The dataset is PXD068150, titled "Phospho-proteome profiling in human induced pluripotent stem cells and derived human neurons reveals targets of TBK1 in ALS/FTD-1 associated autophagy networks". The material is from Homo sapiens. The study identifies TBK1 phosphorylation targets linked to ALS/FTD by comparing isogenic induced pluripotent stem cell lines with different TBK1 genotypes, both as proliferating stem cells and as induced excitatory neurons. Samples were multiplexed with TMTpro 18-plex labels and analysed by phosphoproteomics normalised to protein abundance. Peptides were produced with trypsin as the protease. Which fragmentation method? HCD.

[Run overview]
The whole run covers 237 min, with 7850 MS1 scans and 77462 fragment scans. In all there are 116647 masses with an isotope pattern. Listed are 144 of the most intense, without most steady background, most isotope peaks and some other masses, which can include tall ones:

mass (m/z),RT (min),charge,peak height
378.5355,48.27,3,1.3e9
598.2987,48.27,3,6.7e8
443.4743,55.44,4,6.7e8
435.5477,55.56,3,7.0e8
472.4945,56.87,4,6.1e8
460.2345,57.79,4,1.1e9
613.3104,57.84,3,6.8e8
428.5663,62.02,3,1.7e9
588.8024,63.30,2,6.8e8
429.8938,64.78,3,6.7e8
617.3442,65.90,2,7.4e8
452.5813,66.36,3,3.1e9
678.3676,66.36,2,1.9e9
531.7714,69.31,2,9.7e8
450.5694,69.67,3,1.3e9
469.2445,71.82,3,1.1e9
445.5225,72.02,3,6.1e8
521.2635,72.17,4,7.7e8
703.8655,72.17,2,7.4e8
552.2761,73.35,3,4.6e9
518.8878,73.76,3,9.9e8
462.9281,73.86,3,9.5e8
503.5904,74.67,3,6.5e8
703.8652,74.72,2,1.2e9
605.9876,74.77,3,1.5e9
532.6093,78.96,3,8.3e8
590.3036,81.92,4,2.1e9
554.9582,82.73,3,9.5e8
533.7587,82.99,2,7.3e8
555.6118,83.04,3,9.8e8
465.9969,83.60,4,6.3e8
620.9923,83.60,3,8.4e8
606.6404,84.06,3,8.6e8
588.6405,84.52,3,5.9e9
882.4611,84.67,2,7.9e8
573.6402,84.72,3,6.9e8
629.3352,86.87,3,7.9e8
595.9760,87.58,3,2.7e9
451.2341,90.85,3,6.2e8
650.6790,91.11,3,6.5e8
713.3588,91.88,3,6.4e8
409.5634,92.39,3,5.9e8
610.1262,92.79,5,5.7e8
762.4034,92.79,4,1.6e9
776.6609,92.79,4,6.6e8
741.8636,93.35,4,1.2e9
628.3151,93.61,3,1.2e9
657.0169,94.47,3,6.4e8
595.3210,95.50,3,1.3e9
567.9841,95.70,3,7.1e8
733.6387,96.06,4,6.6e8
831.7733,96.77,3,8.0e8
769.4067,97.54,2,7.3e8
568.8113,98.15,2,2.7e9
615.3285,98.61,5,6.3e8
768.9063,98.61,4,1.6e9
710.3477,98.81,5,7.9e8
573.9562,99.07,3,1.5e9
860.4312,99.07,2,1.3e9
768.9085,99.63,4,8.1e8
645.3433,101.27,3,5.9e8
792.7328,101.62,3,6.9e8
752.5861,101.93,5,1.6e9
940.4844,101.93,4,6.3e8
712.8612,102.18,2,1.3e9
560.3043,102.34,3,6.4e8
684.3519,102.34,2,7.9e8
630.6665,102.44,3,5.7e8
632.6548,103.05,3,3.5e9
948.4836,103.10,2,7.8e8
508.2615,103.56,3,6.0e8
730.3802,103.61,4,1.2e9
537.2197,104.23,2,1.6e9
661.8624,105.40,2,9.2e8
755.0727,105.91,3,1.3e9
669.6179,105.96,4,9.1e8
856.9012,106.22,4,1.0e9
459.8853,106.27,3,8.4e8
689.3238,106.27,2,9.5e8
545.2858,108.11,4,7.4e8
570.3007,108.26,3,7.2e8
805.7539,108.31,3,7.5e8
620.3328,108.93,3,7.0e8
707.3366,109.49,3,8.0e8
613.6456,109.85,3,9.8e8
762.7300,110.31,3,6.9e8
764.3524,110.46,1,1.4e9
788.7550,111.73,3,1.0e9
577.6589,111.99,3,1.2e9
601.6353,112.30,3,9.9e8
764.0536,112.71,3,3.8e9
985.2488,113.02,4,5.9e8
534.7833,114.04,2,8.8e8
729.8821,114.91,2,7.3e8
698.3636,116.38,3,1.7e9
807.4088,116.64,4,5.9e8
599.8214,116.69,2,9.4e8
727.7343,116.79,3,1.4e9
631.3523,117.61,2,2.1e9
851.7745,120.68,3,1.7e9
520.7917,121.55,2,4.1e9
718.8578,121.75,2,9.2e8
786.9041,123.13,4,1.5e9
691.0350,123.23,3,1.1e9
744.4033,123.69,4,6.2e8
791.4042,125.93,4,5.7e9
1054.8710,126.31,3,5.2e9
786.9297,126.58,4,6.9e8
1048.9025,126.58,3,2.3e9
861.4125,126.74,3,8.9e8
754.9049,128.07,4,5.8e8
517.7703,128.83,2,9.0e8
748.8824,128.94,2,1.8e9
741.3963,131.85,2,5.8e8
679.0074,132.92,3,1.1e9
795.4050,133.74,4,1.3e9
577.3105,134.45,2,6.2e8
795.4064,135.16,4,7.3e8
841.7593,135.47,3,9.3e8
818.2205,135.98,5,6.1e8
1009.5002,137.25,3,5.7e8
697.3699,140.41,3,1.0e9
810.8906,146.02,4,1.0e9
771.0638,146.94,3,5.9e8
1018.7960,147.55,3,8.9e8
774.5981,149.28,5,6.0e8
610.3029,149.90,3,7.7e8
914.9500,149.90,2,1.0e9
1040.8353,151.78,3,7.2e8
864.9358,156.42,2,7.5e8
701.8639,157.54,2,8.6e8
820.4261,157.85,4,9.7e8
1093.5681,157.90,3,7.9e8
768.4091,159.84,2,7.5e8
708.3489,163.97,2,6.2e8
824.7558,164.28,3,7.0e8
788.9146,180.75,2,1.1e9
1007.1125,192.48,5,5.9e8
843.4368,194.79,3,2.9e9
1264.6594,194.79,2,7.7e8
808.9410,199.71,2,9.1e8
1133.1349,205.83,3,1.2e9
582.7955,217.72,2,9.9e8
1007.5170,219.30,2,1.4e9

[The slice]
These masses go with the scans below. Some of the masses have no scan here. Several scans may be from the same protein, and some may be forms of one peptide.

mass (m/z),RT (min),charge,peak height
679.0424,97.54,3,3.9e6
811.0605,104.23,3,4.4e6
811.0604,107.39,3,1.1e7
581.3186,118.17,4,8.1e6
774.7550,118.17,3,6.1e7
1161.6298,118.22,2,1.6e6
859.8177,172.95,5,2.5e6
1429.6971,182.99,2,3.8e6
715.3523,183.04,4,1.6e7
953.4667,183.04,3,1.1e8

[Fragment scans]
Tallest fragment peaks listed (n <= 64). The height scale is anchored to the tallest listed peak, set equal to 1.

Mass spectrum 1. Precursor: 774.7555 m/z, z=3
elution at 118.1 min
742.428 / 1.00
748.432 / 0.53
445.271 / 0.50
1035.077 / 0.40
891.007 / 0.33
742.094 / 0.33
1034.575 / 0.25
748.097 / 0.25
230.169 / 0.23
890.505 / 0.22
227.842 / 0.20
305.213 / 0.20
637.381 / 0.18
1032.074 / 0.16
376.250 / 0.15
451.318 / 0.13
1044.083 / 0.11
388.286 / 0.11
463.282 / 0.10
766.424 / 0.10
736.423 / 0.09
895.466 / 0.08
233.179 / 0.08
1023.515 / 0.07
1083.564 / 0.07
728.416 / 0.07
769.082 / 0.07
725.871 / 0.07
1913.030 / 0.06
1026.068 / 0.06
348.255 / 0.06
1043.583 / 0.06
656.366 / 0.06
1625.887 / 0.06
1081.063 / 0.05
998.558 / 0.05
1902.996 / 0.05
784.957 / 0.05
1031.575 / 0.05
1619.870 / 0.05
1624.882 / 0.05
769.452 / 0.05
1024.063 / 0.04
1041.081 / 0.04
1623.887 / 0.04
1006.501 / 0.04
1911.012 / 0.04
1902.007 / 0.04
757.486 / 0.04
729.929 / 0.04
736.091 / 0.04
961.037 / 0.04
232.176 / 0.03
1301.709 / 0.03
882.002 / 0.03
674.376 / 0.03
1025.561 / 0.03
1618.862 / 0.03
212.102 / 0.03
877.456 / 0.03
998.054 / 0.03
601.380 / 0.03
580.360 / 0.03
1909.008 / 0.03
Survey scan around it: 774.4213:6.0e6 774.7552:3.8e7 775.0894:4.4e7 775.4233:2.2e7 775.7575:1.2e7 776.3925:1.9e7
Peptide call: [TMTpro]-AS[Phospho]PNLK[TMTpro]QEEGEK[TMTpro] (confidence 0.99)
Peak annotations:
intact tag	305.213
a1+	348.255
b1+	376.250
b2-H3PO4+	445.271
y1+	451.318
y2+	580.360
b6-H3PO4++	601.380
y3+	637.381
b4-H3PO4+	656.366
y7++	728.416
b8-H3PO4++	729.929
precursor-H3PO4+++	742.094
int. PNLK[TMTpro]	757.486
y4+	766.424
precursor-NH3+++	769.082
b5-H3PO4+	769.452
y8++	784.957
y5-H2O+	877.456
y10++	890.505
y10++ iso1	891.007
y5+	895.466
y6-NH3+	1006.501
y6+	1023.515

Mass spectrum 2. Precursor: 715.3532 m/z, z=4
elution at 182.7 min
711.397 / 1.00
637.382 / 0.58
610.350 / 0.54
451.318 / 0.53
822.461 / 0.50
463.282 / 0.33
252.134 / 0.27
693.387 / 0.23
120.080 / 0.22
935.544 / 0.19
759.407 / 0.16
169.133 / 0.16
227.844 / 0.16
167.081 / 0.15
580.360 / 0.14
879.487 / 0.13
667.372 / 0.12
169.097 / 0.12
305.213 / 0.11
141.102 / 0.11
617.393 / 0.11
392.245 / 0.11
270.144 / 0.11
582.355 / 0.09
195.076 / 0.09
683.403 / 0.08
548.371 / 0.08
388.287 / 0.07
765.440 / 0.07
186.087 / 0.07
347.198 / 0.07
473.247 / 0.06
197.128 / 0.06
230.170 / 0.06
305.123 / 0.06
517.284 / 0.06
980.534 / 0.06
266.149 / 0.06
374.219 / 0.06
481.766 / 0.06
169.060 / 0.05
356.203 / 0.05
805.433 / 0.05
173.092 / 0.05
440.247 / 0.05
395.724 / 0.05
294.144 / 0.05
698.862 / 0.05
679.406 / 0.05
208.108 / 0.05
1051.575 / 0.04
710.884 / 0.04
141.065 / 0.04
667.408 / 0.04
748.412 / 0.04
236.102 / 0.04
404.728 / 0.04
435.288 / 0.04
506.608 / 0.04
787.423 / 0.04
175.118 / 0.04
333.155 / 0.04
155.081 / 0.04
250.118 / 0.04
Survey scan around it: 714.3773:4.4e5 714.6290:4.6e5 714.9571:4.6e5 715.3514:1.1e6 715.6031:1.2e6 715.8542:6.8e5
Peptide call: [TMTpro]-SAFTPATATGSS[Phospho]PS[Phospho]PVLGQGEK[TMTpro] (confidence 0.45); alternatively [TMTpro]-SAFTPATATGS[Phospho]S[Phospho]PSPVLGQGEK[TMTpro] (confidence 0.15); alternatively [TMTpro]-SAFTPATATGS[Phospho]SPS[Phospho]PVLGQGEK[TMTpro] (confidence 0.10); alternatively [TMTpro]-SAFTPATAT[Phospho]GSS[Phospho]PSPVLGQGEK[TMTpro] (confidence 0.05)
Peak annotations for the leading candidate:
imm F	120.080
int. PA-CO	141.102
int. AT-H2O	155.081
int. PA	169.097
int. PV-CO	169.133
int. AT	173.092
int. GQ	186.087
int. PV	197.128
int. TPA-H2O	252.134
int. TPA	270.144
intact tag	305.213
y4-H2O++	374.219
b1+	392.245
a2+	435.288
y1+	451.318
b2+	463.282
y2+	580.360
a3+	582.355
b3+	610.350
y3+	637.382
a4+	683.403
b4-H2O+	693.387
b4+	711.397
y4-NH3+	748.412
y4+	765.440
y5-NH3+	805.433
y5+	822.461
b6+	879.487
y6+	935.544
b7+	980.534
b8+	1051.575

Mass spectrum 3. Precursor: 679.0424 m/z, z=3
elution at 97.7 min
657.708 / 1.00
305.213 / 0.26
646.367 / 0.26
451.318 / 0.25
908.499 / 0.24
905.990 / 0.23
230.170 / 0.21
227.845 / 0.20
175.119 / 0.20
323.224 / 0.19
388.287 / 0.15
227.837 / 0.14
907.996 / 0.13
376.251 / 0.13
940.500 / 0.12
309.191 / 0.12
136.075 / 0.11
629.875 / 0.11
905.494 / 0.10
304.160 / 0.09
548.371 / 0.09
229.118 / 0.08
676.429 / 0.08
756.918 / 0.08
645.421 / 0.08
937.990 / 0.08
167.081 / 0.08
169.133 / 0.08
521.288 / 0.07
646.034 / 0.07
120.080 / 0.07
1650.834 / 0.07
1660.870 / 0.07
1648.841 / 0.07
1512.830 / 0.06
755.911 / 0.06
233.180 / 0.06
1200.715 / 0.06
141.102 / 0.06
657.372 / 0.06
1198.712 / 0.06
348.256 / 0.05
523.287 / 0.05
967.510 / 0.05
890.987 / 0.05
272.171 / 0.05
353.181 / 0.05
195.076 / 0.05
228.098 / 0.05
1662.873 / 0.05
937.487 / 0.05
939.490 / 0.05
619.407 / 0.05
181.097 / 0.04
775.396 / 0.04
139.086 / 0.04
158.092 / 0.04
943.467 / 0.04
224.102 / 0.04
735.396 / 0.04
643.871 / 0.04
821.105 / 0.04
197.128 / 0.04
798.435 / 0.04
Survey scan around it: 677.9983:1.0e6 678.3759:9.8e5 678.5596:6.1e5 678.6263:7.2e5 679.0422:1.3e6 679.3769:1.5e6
Peptide call: [TMTpro]-AM[Oxidation]PEEEPVRGPAK[TMTpro] (confidence 0.90)
Peak annotations:
intact tag	305.213
a1+	348.256
b1+	376.251
y1+	451.318
b2+	523.287
y3+	619.407
y9++	643.871
precursor-CH4SO+++	657.708
y4+	676.429
y11++	756.918
b6-CH4SO+	943.467
y11+	1512.830

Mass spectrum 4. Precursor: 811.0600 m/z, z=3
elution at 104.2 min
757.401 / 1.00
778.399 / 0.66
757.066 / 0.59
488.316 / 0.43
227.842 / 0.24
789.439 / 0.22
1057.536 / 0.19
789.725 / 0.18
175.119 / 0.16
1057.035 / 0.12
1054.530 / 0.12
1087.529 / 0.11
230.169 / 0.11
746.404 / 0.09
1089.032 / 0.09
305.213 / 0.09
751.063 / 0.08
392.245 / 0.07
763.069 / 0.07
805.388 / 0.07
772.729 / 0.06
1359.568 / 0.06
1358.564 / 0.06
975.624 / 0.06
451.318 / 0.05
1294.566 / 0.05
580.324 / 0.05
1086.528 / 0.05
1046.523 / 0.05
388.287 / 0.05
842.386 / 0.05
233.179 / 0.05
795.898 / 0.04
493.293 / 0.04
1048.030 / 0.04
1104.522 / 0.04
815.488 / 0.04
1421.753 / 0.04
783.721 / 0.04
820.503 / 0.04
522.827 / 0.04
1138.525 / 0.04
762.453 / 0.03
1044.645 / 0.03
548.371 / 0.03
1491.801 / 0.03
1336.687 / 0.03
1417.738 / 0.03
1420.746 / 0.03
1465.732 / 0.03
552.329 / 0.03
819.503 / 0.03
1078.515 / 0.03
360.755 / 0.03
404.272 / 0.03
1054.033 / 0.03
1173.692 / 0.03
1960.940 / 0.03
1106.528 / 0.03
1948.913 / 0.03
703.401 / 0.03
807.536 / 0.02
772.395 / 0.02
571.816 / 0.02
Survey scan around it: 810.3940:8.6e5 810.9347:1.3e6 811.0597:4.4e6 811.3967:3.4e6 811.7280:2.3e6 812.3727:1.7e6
Peptide call: [TMTpro]-STSM[Oxidation]DSGSSES[Phospho]PASLK[TMTpro]R (confidence 0.99)
Peak annotations:
y1+	175.119
intact tag	305.213
y3++	360.755
b1+	392.245
y4++	404.272
y6++	488.316
b2+	493.293
y7-H3PO4++	522.827
a3+	552.329
y7++	571.816
b3+	580.324
y12-H3PO4++	746.404
precursor-H3PO4+++	778.399
precursor-CH4SO+++	789.725
precursor-NH3+++	805.388
y4+	807.536
b5+	842.386
y6+	975.624
y7-H3PO4+	1044.645
y8-H3PO4+	1173.692
b11-H3PO4+	1358.564
b11-H3PO4+ iso1	1359.568
y12-H3PO4+	1491.801

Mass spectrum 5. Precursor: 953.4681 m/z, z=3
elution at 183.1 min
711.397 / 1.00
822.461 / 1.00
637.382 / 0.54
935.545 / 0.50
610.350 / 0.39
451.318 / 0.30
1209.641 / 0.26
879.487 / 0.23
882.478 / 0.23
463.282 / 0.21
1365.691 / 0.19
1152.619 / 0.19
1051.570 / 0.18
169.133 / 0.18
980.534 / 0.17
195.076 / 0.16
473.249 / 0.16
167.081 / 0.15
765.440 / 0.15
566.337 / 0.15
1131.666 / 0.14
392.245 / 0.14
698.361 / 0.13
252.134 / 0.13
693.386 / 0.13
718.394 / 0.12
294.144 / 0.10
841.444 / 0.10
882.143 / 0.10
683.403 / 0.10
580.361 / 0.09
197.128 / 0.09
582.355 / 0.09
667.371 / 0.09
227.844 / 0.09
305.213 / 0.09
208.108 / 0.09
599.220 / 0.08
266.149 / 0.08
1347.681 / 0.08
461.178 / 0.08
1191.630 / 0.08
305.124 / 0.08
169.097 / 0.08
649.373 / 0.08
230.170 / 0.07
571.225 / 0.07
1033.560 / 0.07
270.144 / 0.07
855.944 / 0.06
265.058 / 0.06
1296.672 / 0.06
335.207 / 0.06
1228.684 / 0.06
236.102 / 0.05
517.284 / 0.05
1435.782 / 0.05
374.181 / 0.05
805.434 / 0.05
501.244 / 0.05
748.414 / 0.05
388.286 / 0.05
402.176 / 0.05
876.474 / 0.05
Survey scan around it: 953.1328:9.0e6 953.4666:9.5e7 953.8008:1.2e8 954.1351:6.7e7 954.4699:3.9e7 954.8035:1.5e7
Peptide call: [TMTpro]-SAFTPATATGSS[Phospho]PS[Phospho]PVLGQGEK[TMTpro] (confidence 0.98)
Peak annotations:
int. PA	169.097
int. PV-CO	169.133
int. PV	197.128
int. TPA-H2O	252.134
int. S[Phospho]P	265.058
int. TPA	270.144
intact tag	305.213
b1+	392.245
y1+	451.318
int. PS[Phospho]PV	461.178
b2+	463.282
y8++	566.337
y2+	580.361
a3+	582.355
b3+	610.350
y3+	637.382
y10-H3PO4++	649.373
a4+	683.403
b4-H2O+	693.386
y10++	698.361
b4+	711.397
y4-NH3+	748.414
y4+	765.440
y5-NH3+	805.434
y5+	822.461
b6+	879.487
y6+	935.545
b7+	980.534
b8-H2O+	1033.560
b8+	1051.570
y8+	1131.666
b9+	1152.619
b10-H2O+	1191.630
b10+	1209.641
b11+	1296.672
b12-H3PO4+	1365.691

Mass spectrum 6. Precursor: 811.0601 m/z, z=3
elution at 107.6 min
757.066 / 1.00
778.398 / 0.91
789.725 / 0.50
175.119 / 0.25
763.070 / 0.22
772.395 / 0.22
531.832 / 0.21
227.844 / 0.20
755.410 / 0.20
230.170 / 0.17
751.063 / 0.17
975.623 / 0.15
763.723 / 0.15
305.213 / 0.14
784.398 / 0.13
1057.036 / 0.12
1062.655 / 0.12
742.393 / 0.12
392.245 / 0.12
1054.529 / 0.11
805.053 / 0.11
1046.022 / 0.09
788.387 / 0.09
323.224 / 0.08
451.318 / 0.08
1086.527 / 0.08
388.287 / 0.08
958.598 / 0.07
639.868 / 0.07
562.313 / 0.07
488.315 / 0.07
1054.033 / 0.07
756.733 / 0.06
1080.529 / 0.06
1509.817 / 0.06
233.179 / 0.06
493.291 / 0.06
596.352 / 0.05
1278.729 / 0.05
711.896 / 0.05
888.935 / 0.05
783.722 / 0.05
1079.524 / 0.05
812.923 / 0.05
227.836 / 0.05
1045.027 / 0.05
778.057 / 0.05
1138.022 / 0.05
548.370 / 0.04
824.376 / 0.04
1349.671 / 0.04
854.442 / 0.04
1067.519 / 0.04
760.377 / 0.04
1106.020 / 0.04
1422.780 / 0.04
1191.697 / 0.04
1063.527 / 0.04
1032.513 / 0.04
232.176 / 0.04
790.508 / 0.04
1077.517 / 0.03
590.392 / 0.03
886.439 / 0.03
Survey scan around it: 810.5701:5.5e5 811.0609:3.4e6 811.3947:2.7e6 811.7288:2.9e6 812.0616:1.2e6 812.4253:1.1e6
The same precursor as scan 4, but 3 min later. A modification may sit on another residue here, which would move the fragments between the two sites. Shared peaks include scan 4's b1+, b2+, y1+, y6+ and y6++.
Peptide call: [TMTpro]-STS[Phospho]M[Oxidation]DSGSSESPASLK[TMTpro]R (confidence 0.98)
Peak annotations:
y1+	175.119
intact tag	305.213
b1+	392.245
y6++	488.315
b2+	493.291
y7++	531.832
b3-H3PO4+	562.313
y2-NH3+	590.392
y8++	596.352
y9++	639.868
y11++	711.896
y12++	755.410
precursor-H3PO4+++	778.398
precursor-CH4SO+++	789.725
y4-NH3+	790.508
precursor-H2O+++	805.053
y13++	812.923
b5-H3PO4+	824.376
y14-CH4SO++	854.442
y14++	886.439
y6-NH3+	958.598
y6+	975.623
y7+	1062.655
y8+	1191.697
y9+	1278.729
y11+	1422.780
y12+	1509.817

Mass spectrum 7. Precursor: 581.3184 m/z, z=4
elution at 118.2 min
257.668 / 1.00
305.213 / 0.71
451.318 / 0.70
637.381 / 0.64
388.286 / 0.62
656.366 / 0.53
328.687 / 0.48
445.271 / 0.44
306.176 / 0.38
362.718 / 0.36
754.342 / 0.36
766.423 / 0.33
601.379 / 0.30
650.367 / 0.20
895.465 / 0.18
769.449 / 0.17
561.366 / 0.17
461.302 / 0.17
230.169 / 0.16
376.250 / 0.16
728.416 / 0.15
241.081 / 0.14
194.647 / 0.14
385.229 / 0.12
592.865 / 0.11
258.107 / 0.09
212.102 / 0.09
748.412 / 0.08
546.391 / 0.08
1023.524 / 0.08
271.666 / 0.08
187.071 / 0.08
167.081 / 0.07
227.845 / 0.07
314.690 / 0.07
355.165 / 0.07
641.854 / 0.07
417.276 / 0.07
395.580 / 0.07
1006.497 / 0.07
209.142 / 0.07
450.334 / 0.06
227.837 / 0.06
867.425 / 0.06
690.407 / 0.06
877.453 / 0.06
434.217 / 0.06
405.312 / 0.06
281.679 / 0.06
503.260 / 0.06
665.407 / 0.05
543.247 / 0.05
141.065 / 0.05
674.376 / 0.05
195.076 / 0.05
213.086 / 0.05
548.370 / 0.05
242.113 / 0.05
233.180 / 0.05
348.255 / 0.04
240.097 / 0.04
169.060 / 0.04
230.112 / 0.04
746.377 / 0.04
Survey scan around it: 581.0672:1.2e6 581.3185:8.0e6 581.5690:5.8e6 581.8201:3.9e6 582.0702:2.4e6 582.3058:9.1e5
The same neutral mass as scan 1, in a different charge state and at about the same time. Shared peaks include that scan's b1+, y1+, y3+, y4+, y5+, y6+ and y7++.
Peptide call: [TMTpro]-AS[Phospho]PNLK[TMTpro]QEEGEK[TMTpro] (confidence 0.99)
Peak annotations:
int. EG-H2O	169.060
int. EG	187.071
int. PN	212.102
int. QE-CO	230.112
int. QE-H2O	240.097
int. QE	258.107
y2-H2O++	281.679
intact tag	305.213
a1+	348.255
b1+	376.250
b2-H3PO4+	445.271
y1+	451.318
y6-H2O++	503.260
b2+	543.247
int. LK[TMTpro]	546.391
int. K[TMTpro]Q	561.366
b6-H3PO4++	601.379
y3+	637.381
b6-NH3++	641.854
b6++	650.367
b4-H3PO4+	656.366
b7-H3PO4++	665.407
int. K[TMTpro]QE	690.407
y7++	728.416
y4-H2O+	748.412
b4+	754.342
y4+	766.423
b5-H3PO4+	769.449
b5+	867.425
y5-H2O+	877.453
y5+	895.465
y6-NH3+	1006.497
y6+	1023.524

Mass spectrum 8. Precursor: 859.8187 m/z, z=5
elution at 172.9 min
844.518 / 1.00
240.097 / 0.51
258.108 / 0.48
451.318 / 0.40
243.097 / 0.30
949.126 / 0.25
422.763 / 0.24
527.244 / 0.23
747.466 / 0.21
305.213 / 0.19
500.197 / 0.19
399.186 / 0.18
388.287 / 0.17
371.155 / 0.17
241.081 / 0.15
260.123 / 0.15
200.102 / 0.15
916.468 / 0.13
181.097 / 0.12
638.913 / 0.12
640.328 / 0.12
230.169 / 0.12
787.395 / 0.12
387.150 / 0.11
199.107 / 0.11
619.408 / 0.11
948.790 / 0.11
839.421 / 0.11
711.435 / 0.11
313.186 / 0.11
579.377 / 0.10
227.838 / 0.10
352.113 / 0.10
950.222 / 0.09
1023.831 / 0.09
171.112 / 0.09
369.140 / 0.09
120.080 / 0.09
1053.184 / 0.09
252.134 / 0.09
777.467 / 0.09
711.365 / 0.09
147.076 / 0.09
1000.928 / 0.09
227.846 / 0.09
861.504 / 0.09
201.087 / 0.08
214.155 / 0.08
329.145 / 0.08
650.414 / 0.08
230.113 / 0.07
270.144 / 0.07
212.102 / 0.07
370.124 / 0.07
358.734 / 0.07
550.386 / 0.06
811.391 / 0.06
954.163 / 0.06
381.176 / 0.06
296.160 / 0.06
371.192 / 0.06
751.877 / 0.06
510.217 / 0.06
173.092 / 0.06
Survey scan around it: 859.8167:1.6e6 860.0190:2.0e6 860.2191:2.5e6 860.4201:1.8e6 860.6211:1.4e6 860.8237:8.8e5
Peptide call: [Acetyl]-AEQEPTAEQLAQIAAENEEDEHS[Phospho]VNYK[TMTpro]PPAQK[TMTpro] (confidence 0.60); alternatively [Acetyl]-AEQEPT[Phospho]AEQLAQIAAENEEDEHSVNYK[TMTpro]PPAQK[TMTpro] (confidence 0.30)
Peak annotations for the leading candidate:
b2+	243.097
int. PTA-H2O	252.134
int. PTA	270.144
intact tag	305.213
int. QLA	313.186
int. AEQ	329.145
int. EQE-H2O	369.140
b3+	371.155
int. EQL	371.192
int. EQE	387.150
int. EPTA	399.186
y5++	422.763
y1+	451.318
b4+	500.197
int. PTAEQ	527.244
y2+	579.377
y6++	638.913
int. PTAEQL	640.328
y3+	650.414
y4+	747.466
y8++	777.467
y5+	844.518
y10-H3PO4++	861.504
y19+++	948.790
y19+++ iso1	949.126

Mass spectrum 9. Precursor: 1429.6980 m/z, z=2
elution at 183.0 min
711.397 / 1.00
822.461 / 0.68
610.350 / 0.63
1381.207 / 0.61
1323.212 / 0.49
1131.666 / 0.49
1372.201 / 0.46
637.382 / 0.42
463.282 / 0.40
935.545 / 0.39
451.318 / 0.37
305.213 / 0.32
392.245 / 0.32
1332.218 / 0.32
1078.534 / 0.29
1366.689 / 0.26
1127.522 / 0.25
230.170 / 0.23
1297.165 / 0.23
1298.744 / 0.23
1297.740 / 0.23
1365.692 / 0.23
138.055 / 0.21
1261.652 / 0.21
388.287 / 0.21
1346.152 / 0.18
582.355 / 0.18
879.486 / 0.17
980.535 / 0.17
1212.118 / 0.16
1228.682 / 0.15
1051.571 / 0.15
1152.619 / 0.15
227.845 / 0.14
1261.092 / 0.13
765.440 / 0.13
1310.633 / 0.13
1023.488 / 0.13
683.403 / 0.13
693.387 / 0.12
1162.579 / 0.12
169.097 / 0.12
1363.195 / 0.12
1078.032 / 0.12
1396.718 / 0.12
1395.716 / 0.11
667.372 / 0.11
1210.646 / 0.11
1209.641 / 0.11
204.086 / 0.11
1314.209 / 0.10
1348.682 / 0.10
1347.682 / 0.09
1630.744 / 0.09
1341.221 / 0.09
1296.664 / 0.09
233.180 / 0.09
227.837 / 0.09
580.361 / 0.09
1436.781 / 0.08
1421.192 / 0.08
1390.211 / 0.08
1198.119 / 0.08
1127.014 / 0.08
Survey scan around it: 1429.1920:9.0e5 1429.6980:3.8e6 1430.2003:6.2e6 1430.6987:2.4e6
Same neutral mass as scan 5, in a different charge state and at about the same time. Recurring here: that scan's b11+, y1+, y2+, y3+, y4+, y5+, y6+ and y8+.
Peptide call: [TMTpro]-SAFTPATATGSS[Phospho]PS[Phospho]PVLGQGEK[TMTpro] (confidence 0.98)
Peak annotations:
int. PA	169.097
intact tag	305.213
b1+	392.245
y1+	451.318
b2+	463.282
y2+	580.361
a3+	582.355
b3+	610.350
y3+	637.382
a4+	683.403
b4-H2O+	693.387
b4+	711.397
y4+	765.440
y5+	822.461
b6+	879.486
y6+	935.545
b7+	980.535
b8+	1051.571
y8+	1131.666
b9+	1152.619
b10+	1209.641
b10+ iso1	1210.646
b11+	1296.664
y10-H3PO4+	1297.740
y10-H3PO4+ iso1	1298.744
b12-H3PO4+	1365.692
b12-H3PO4+ iso1	1366.689
y10+	1395.716
y10+ iso1	1396.718
precursor-NH3++	1421.192

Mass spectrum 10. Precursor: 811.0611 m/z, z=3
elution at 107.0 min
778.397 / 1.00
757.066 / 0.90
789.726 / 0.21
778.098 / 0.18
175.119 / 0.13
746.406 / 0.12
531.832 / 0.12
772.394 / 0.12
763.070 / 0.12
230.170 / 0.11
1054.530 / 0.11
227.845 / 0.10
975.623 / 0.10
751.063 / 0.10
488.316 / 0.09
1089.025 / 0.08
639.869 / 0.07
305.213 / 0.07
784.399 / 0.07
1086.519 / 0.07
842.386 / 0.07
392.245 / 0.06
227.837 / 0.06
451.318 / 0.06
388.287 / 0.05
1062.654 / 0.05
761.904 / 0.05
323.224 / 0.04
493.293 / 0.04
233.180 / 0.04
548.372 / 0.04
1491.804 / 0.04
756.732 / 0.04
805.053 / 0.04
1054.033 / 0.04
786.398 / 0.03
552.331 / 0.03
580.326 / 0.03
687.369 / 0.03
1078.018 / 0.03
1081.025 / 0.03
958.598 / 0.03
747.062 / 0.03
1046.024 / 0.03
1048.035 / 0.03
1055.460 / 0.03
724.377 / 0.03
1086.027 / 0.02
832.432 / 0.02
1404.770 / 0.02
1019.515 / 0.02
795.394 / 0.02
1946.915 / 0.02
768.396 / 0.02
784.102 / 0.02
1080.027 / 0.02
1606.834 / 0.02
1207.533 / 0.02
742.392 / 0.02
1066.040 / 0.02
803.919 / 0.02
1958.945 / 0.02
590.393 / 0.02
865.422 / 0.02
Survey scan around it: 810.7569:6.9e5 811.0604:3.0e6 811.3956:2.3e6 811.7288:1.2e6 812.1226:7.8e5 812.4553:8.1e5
Same precursor as scan 6. A modification may sit on another residue here, which would move the fragments between the two sites. Shared peaks include scan 6's b1+, b2+, y1+, y6+, y6++, y7+, y7++ and y9++.
Peptide call: [TMTpro]-STSM[Oxidation]DSGS[Phospho]SESPASLK[TMTpro]R (confidence 0.70); alternatively [TMTpro]-STSM[Oxidation]DS[Phospho]GSSESPASLK[TMTpro]R (confidence 0.25)
Peak annotations for the leading candidate:
y1+	175.119
intact tag	305.213
b1+	392.245
y6++	488.316
b2+	493.293
y7++	531.832
a3+	552.331
b3+	580.326
y2-NH3+	590.393
y9++	639.869
y12-H3PO4++	746.406
precursor-H3PO4+++	778.397
precursor-CH4SO+++	789.726
y12++	795.394
y13-H3PO4++	803.919
precursor-H2O+++	805.053
b5+	842.386
b6-CH4SO+	865.422
y6-NH3+	958.598
y6+	975.623
b8-H3PO4+	1055.460
y7+	1062.654
y11-H3PO4+	1404.770
y12-H3PO4+	1491.804
y13-H3PO4+	1606.834

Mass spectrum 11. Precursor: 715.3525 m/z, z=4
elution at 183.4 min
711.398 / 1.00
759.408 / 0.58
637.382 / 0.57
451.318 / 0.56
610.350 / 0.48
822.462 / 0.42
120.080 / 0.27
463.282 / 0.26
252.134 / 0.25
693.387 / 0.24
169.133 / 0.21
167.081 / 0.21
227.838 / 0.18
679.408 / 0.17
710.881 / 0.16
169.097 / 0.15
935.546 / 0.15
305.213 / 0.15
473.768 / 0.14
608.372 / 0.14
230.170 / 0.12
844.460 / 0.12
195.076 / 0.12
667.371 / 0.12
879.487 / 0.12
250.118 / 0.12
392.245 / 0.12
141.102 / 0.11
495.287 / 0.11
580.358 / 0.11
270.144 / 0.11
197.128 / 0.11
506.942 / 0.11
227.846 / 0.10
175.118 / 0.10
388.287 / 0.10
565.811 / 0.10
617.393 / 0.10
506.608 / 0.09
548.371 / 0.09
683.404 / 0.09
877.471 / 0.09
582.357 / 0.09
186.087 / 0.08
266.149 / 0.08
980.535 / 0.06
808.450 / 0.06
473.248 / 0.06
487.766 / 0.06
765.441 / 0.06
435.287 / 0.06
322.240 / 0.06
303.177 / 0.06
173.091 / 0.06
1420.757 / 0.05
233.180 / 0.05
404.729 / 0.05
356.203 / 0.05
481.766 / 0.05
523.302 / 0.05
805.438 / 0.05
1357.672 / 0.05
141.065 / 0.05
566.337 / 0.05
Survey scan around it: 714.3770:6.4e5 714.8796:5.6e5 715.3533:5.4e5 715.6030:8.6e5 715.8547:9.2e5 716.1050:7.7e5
Peptide call: [TMTpro]-SAFTPATATGSS[Phospho]PS[Phospho]PVLGQGEK[TMTpro] (confidence 0.35); alternatively [TMTpro]-SAFTPATATGS[Phospho]S[Phospho]PSPVLGQGEK[TMTpro] (confidence 0.15); alternatively [TMTpro]-SAFTPATAT[Phospho]GSS[Phospho]PSPVLGQGEK[TMTpro] (confidence 0.10); alternatively [TMTpro]-SAFTPATATGS[Phospho]SPS[Phospho]PVLGQGEK[TMTpro] (confidence 0.10)
Peak annotations for the leading candidate:
imm F	120.080
int. PA-CO	141.102
int. PA	169.097
int. PV-CO	169.133
int. AT	173.091
int. GQ	186.087
int. PV	197.128
int. TPA-H2O	252.134
int. TPA	270.144
intact tag	305.213
b1+	392.245
a2+	435.287
y1+	451.318
b2+	463.282
int. PVLGQ	495.287
y8++	566.337
y2+	580.358
a3+	582.357
b3+	610.350
y3+	637.382
a4+	683.404
b4-H2O+	693.387
b4+	711.398
y4+	765.441
y5-NH3+	805.438
b5+	808.450
y5+	822.462
b6+	879.487
y6+	935.546
b7+	980.535

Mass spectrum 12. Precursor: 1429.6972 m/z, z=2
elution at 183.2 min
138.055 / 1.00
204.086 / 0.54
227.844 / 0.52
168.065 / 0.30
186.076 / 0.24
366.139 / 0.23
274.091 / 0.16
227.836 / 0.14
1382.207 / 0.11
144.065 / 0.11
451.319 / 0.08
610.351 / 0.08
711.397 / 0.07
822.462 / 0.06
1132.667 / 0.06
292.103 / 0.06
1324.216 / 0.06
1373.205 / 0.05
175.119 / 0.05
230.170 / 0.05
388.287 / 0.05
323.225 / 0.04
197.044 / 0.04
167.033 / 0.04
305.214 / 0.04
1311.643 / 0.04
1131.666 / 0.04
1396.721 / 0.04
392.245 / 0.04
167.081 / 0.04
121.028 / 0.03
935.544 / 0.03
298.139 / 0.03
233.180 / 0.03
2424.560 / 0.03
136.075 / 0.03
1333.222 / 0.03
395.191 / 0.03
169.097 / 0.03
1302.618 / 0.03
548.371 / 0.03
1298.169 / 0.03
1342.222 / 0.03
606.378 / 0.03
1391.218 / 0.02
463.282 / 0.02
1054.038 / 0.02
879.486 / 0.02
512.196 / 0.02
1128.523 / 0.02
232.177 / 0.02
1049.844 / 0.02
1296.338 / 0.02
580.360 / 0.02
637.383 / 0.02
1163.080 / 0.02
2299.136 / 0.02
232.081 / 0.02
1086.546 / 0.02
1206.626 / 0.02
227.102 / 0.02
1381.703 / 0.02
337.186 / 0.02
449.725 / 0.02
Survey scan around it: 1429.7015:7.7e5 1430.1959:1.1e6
Peptide call: [TMTpro]-SAFTPATATGSS[Phospho]PS[Phospho]PVLGQGEK[TMTpro] (confidence 0.30); alternatively [TMTpro]-SAFTPAT[Phospho]ATGSSPS[Phospho]PVLGQGEK[TMTpro] (confidence 0.15); alternatively [TMTpro]-SAFTPAT[Phospho]ATGSS[Phospho]PSPVLGQGEK[TMTpro] (confidence 0.10); alternatively [TMTpro]-SAFTPATATGS[Phospho]SPS[Phospho]PVLGQGEK[TMTpro] (confidence 0.10)
Peak annotations for the leading candidate:
intact tag	305.214
b1+	392.245
y1+	451.319
b2+	463.282
y2+	580.360
b3+	610.351
y3+	637.383
b4+	711.397
y5+	822.462
b6+	879.486
y6+	935.544
y8+	1131.666

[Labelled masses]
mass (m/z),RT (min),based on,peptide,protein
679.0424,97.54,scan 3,[TMTpro]-AM[Oxidation]PEEEPVRGPAK[TMTpro],DDX27
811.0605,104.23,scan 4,[TMTpro]-STSM[Oxidation]DSGSSES[Phospho]PASLK[TMTpro]R,ITSN1
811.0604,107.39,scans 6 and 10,[TMTpro]-STS[Phospho]M[Oxidation]DSGSSESPASLK[TMTpro]R,ITSN1
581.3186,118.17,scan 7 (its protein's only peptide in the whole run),[TMTpro]-AS[Phospho]PNLK[TMTpro]QEEGEK[TMTpro],TRERF1 (rests on one peptide)
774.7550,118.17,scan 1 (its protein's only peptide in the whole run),[TMTpro]-AS[Phospho]PNLK[TMTpro]QEEGEK[TMTpro],TRERF1 (rests on one peptide)
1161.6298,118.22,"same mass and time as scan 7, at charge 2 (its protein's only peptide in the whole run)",[TMTpro]-AS[Phospho]PNLK[TMTpro]QEEGEK[TMTpro],TRERF1 (rests on one peptide)
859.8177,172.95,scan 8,[Acetyl]-AEQEPTAEQLAQIAAENEEDEHS[Phospho]VNYK[TMTpro]PPAQK[TMTpro] (site uncertain),ARHGDIA
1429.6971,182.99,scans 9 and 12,[TMTpro]-SAFTPATATGSS[Phospho]PS[Phospho]PVLGQGEK[TMTpro],ITSN1
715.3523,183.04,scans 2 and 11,[TMTpro]-SAFTPATATGSS[Phospho]PS[Phospho]PVLGQGEK[TMTpro] (only a guess),"ITSN1, if the peptide is right"
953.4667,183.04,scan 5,[TMTpro]-SAFTPATATGSS[Phospho]PS[Phospho]PVLGQGEK[TMTpro],ITSN1

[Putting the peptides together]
- Scans 4, 5, 6, 9 and 10: 2 peptides of Intersectin-1 (ITSN1, Q15811). These scans cover residues 891-912 and 976-992 of its 1721 residues. Scans 2, 11 and 12 may belong here too.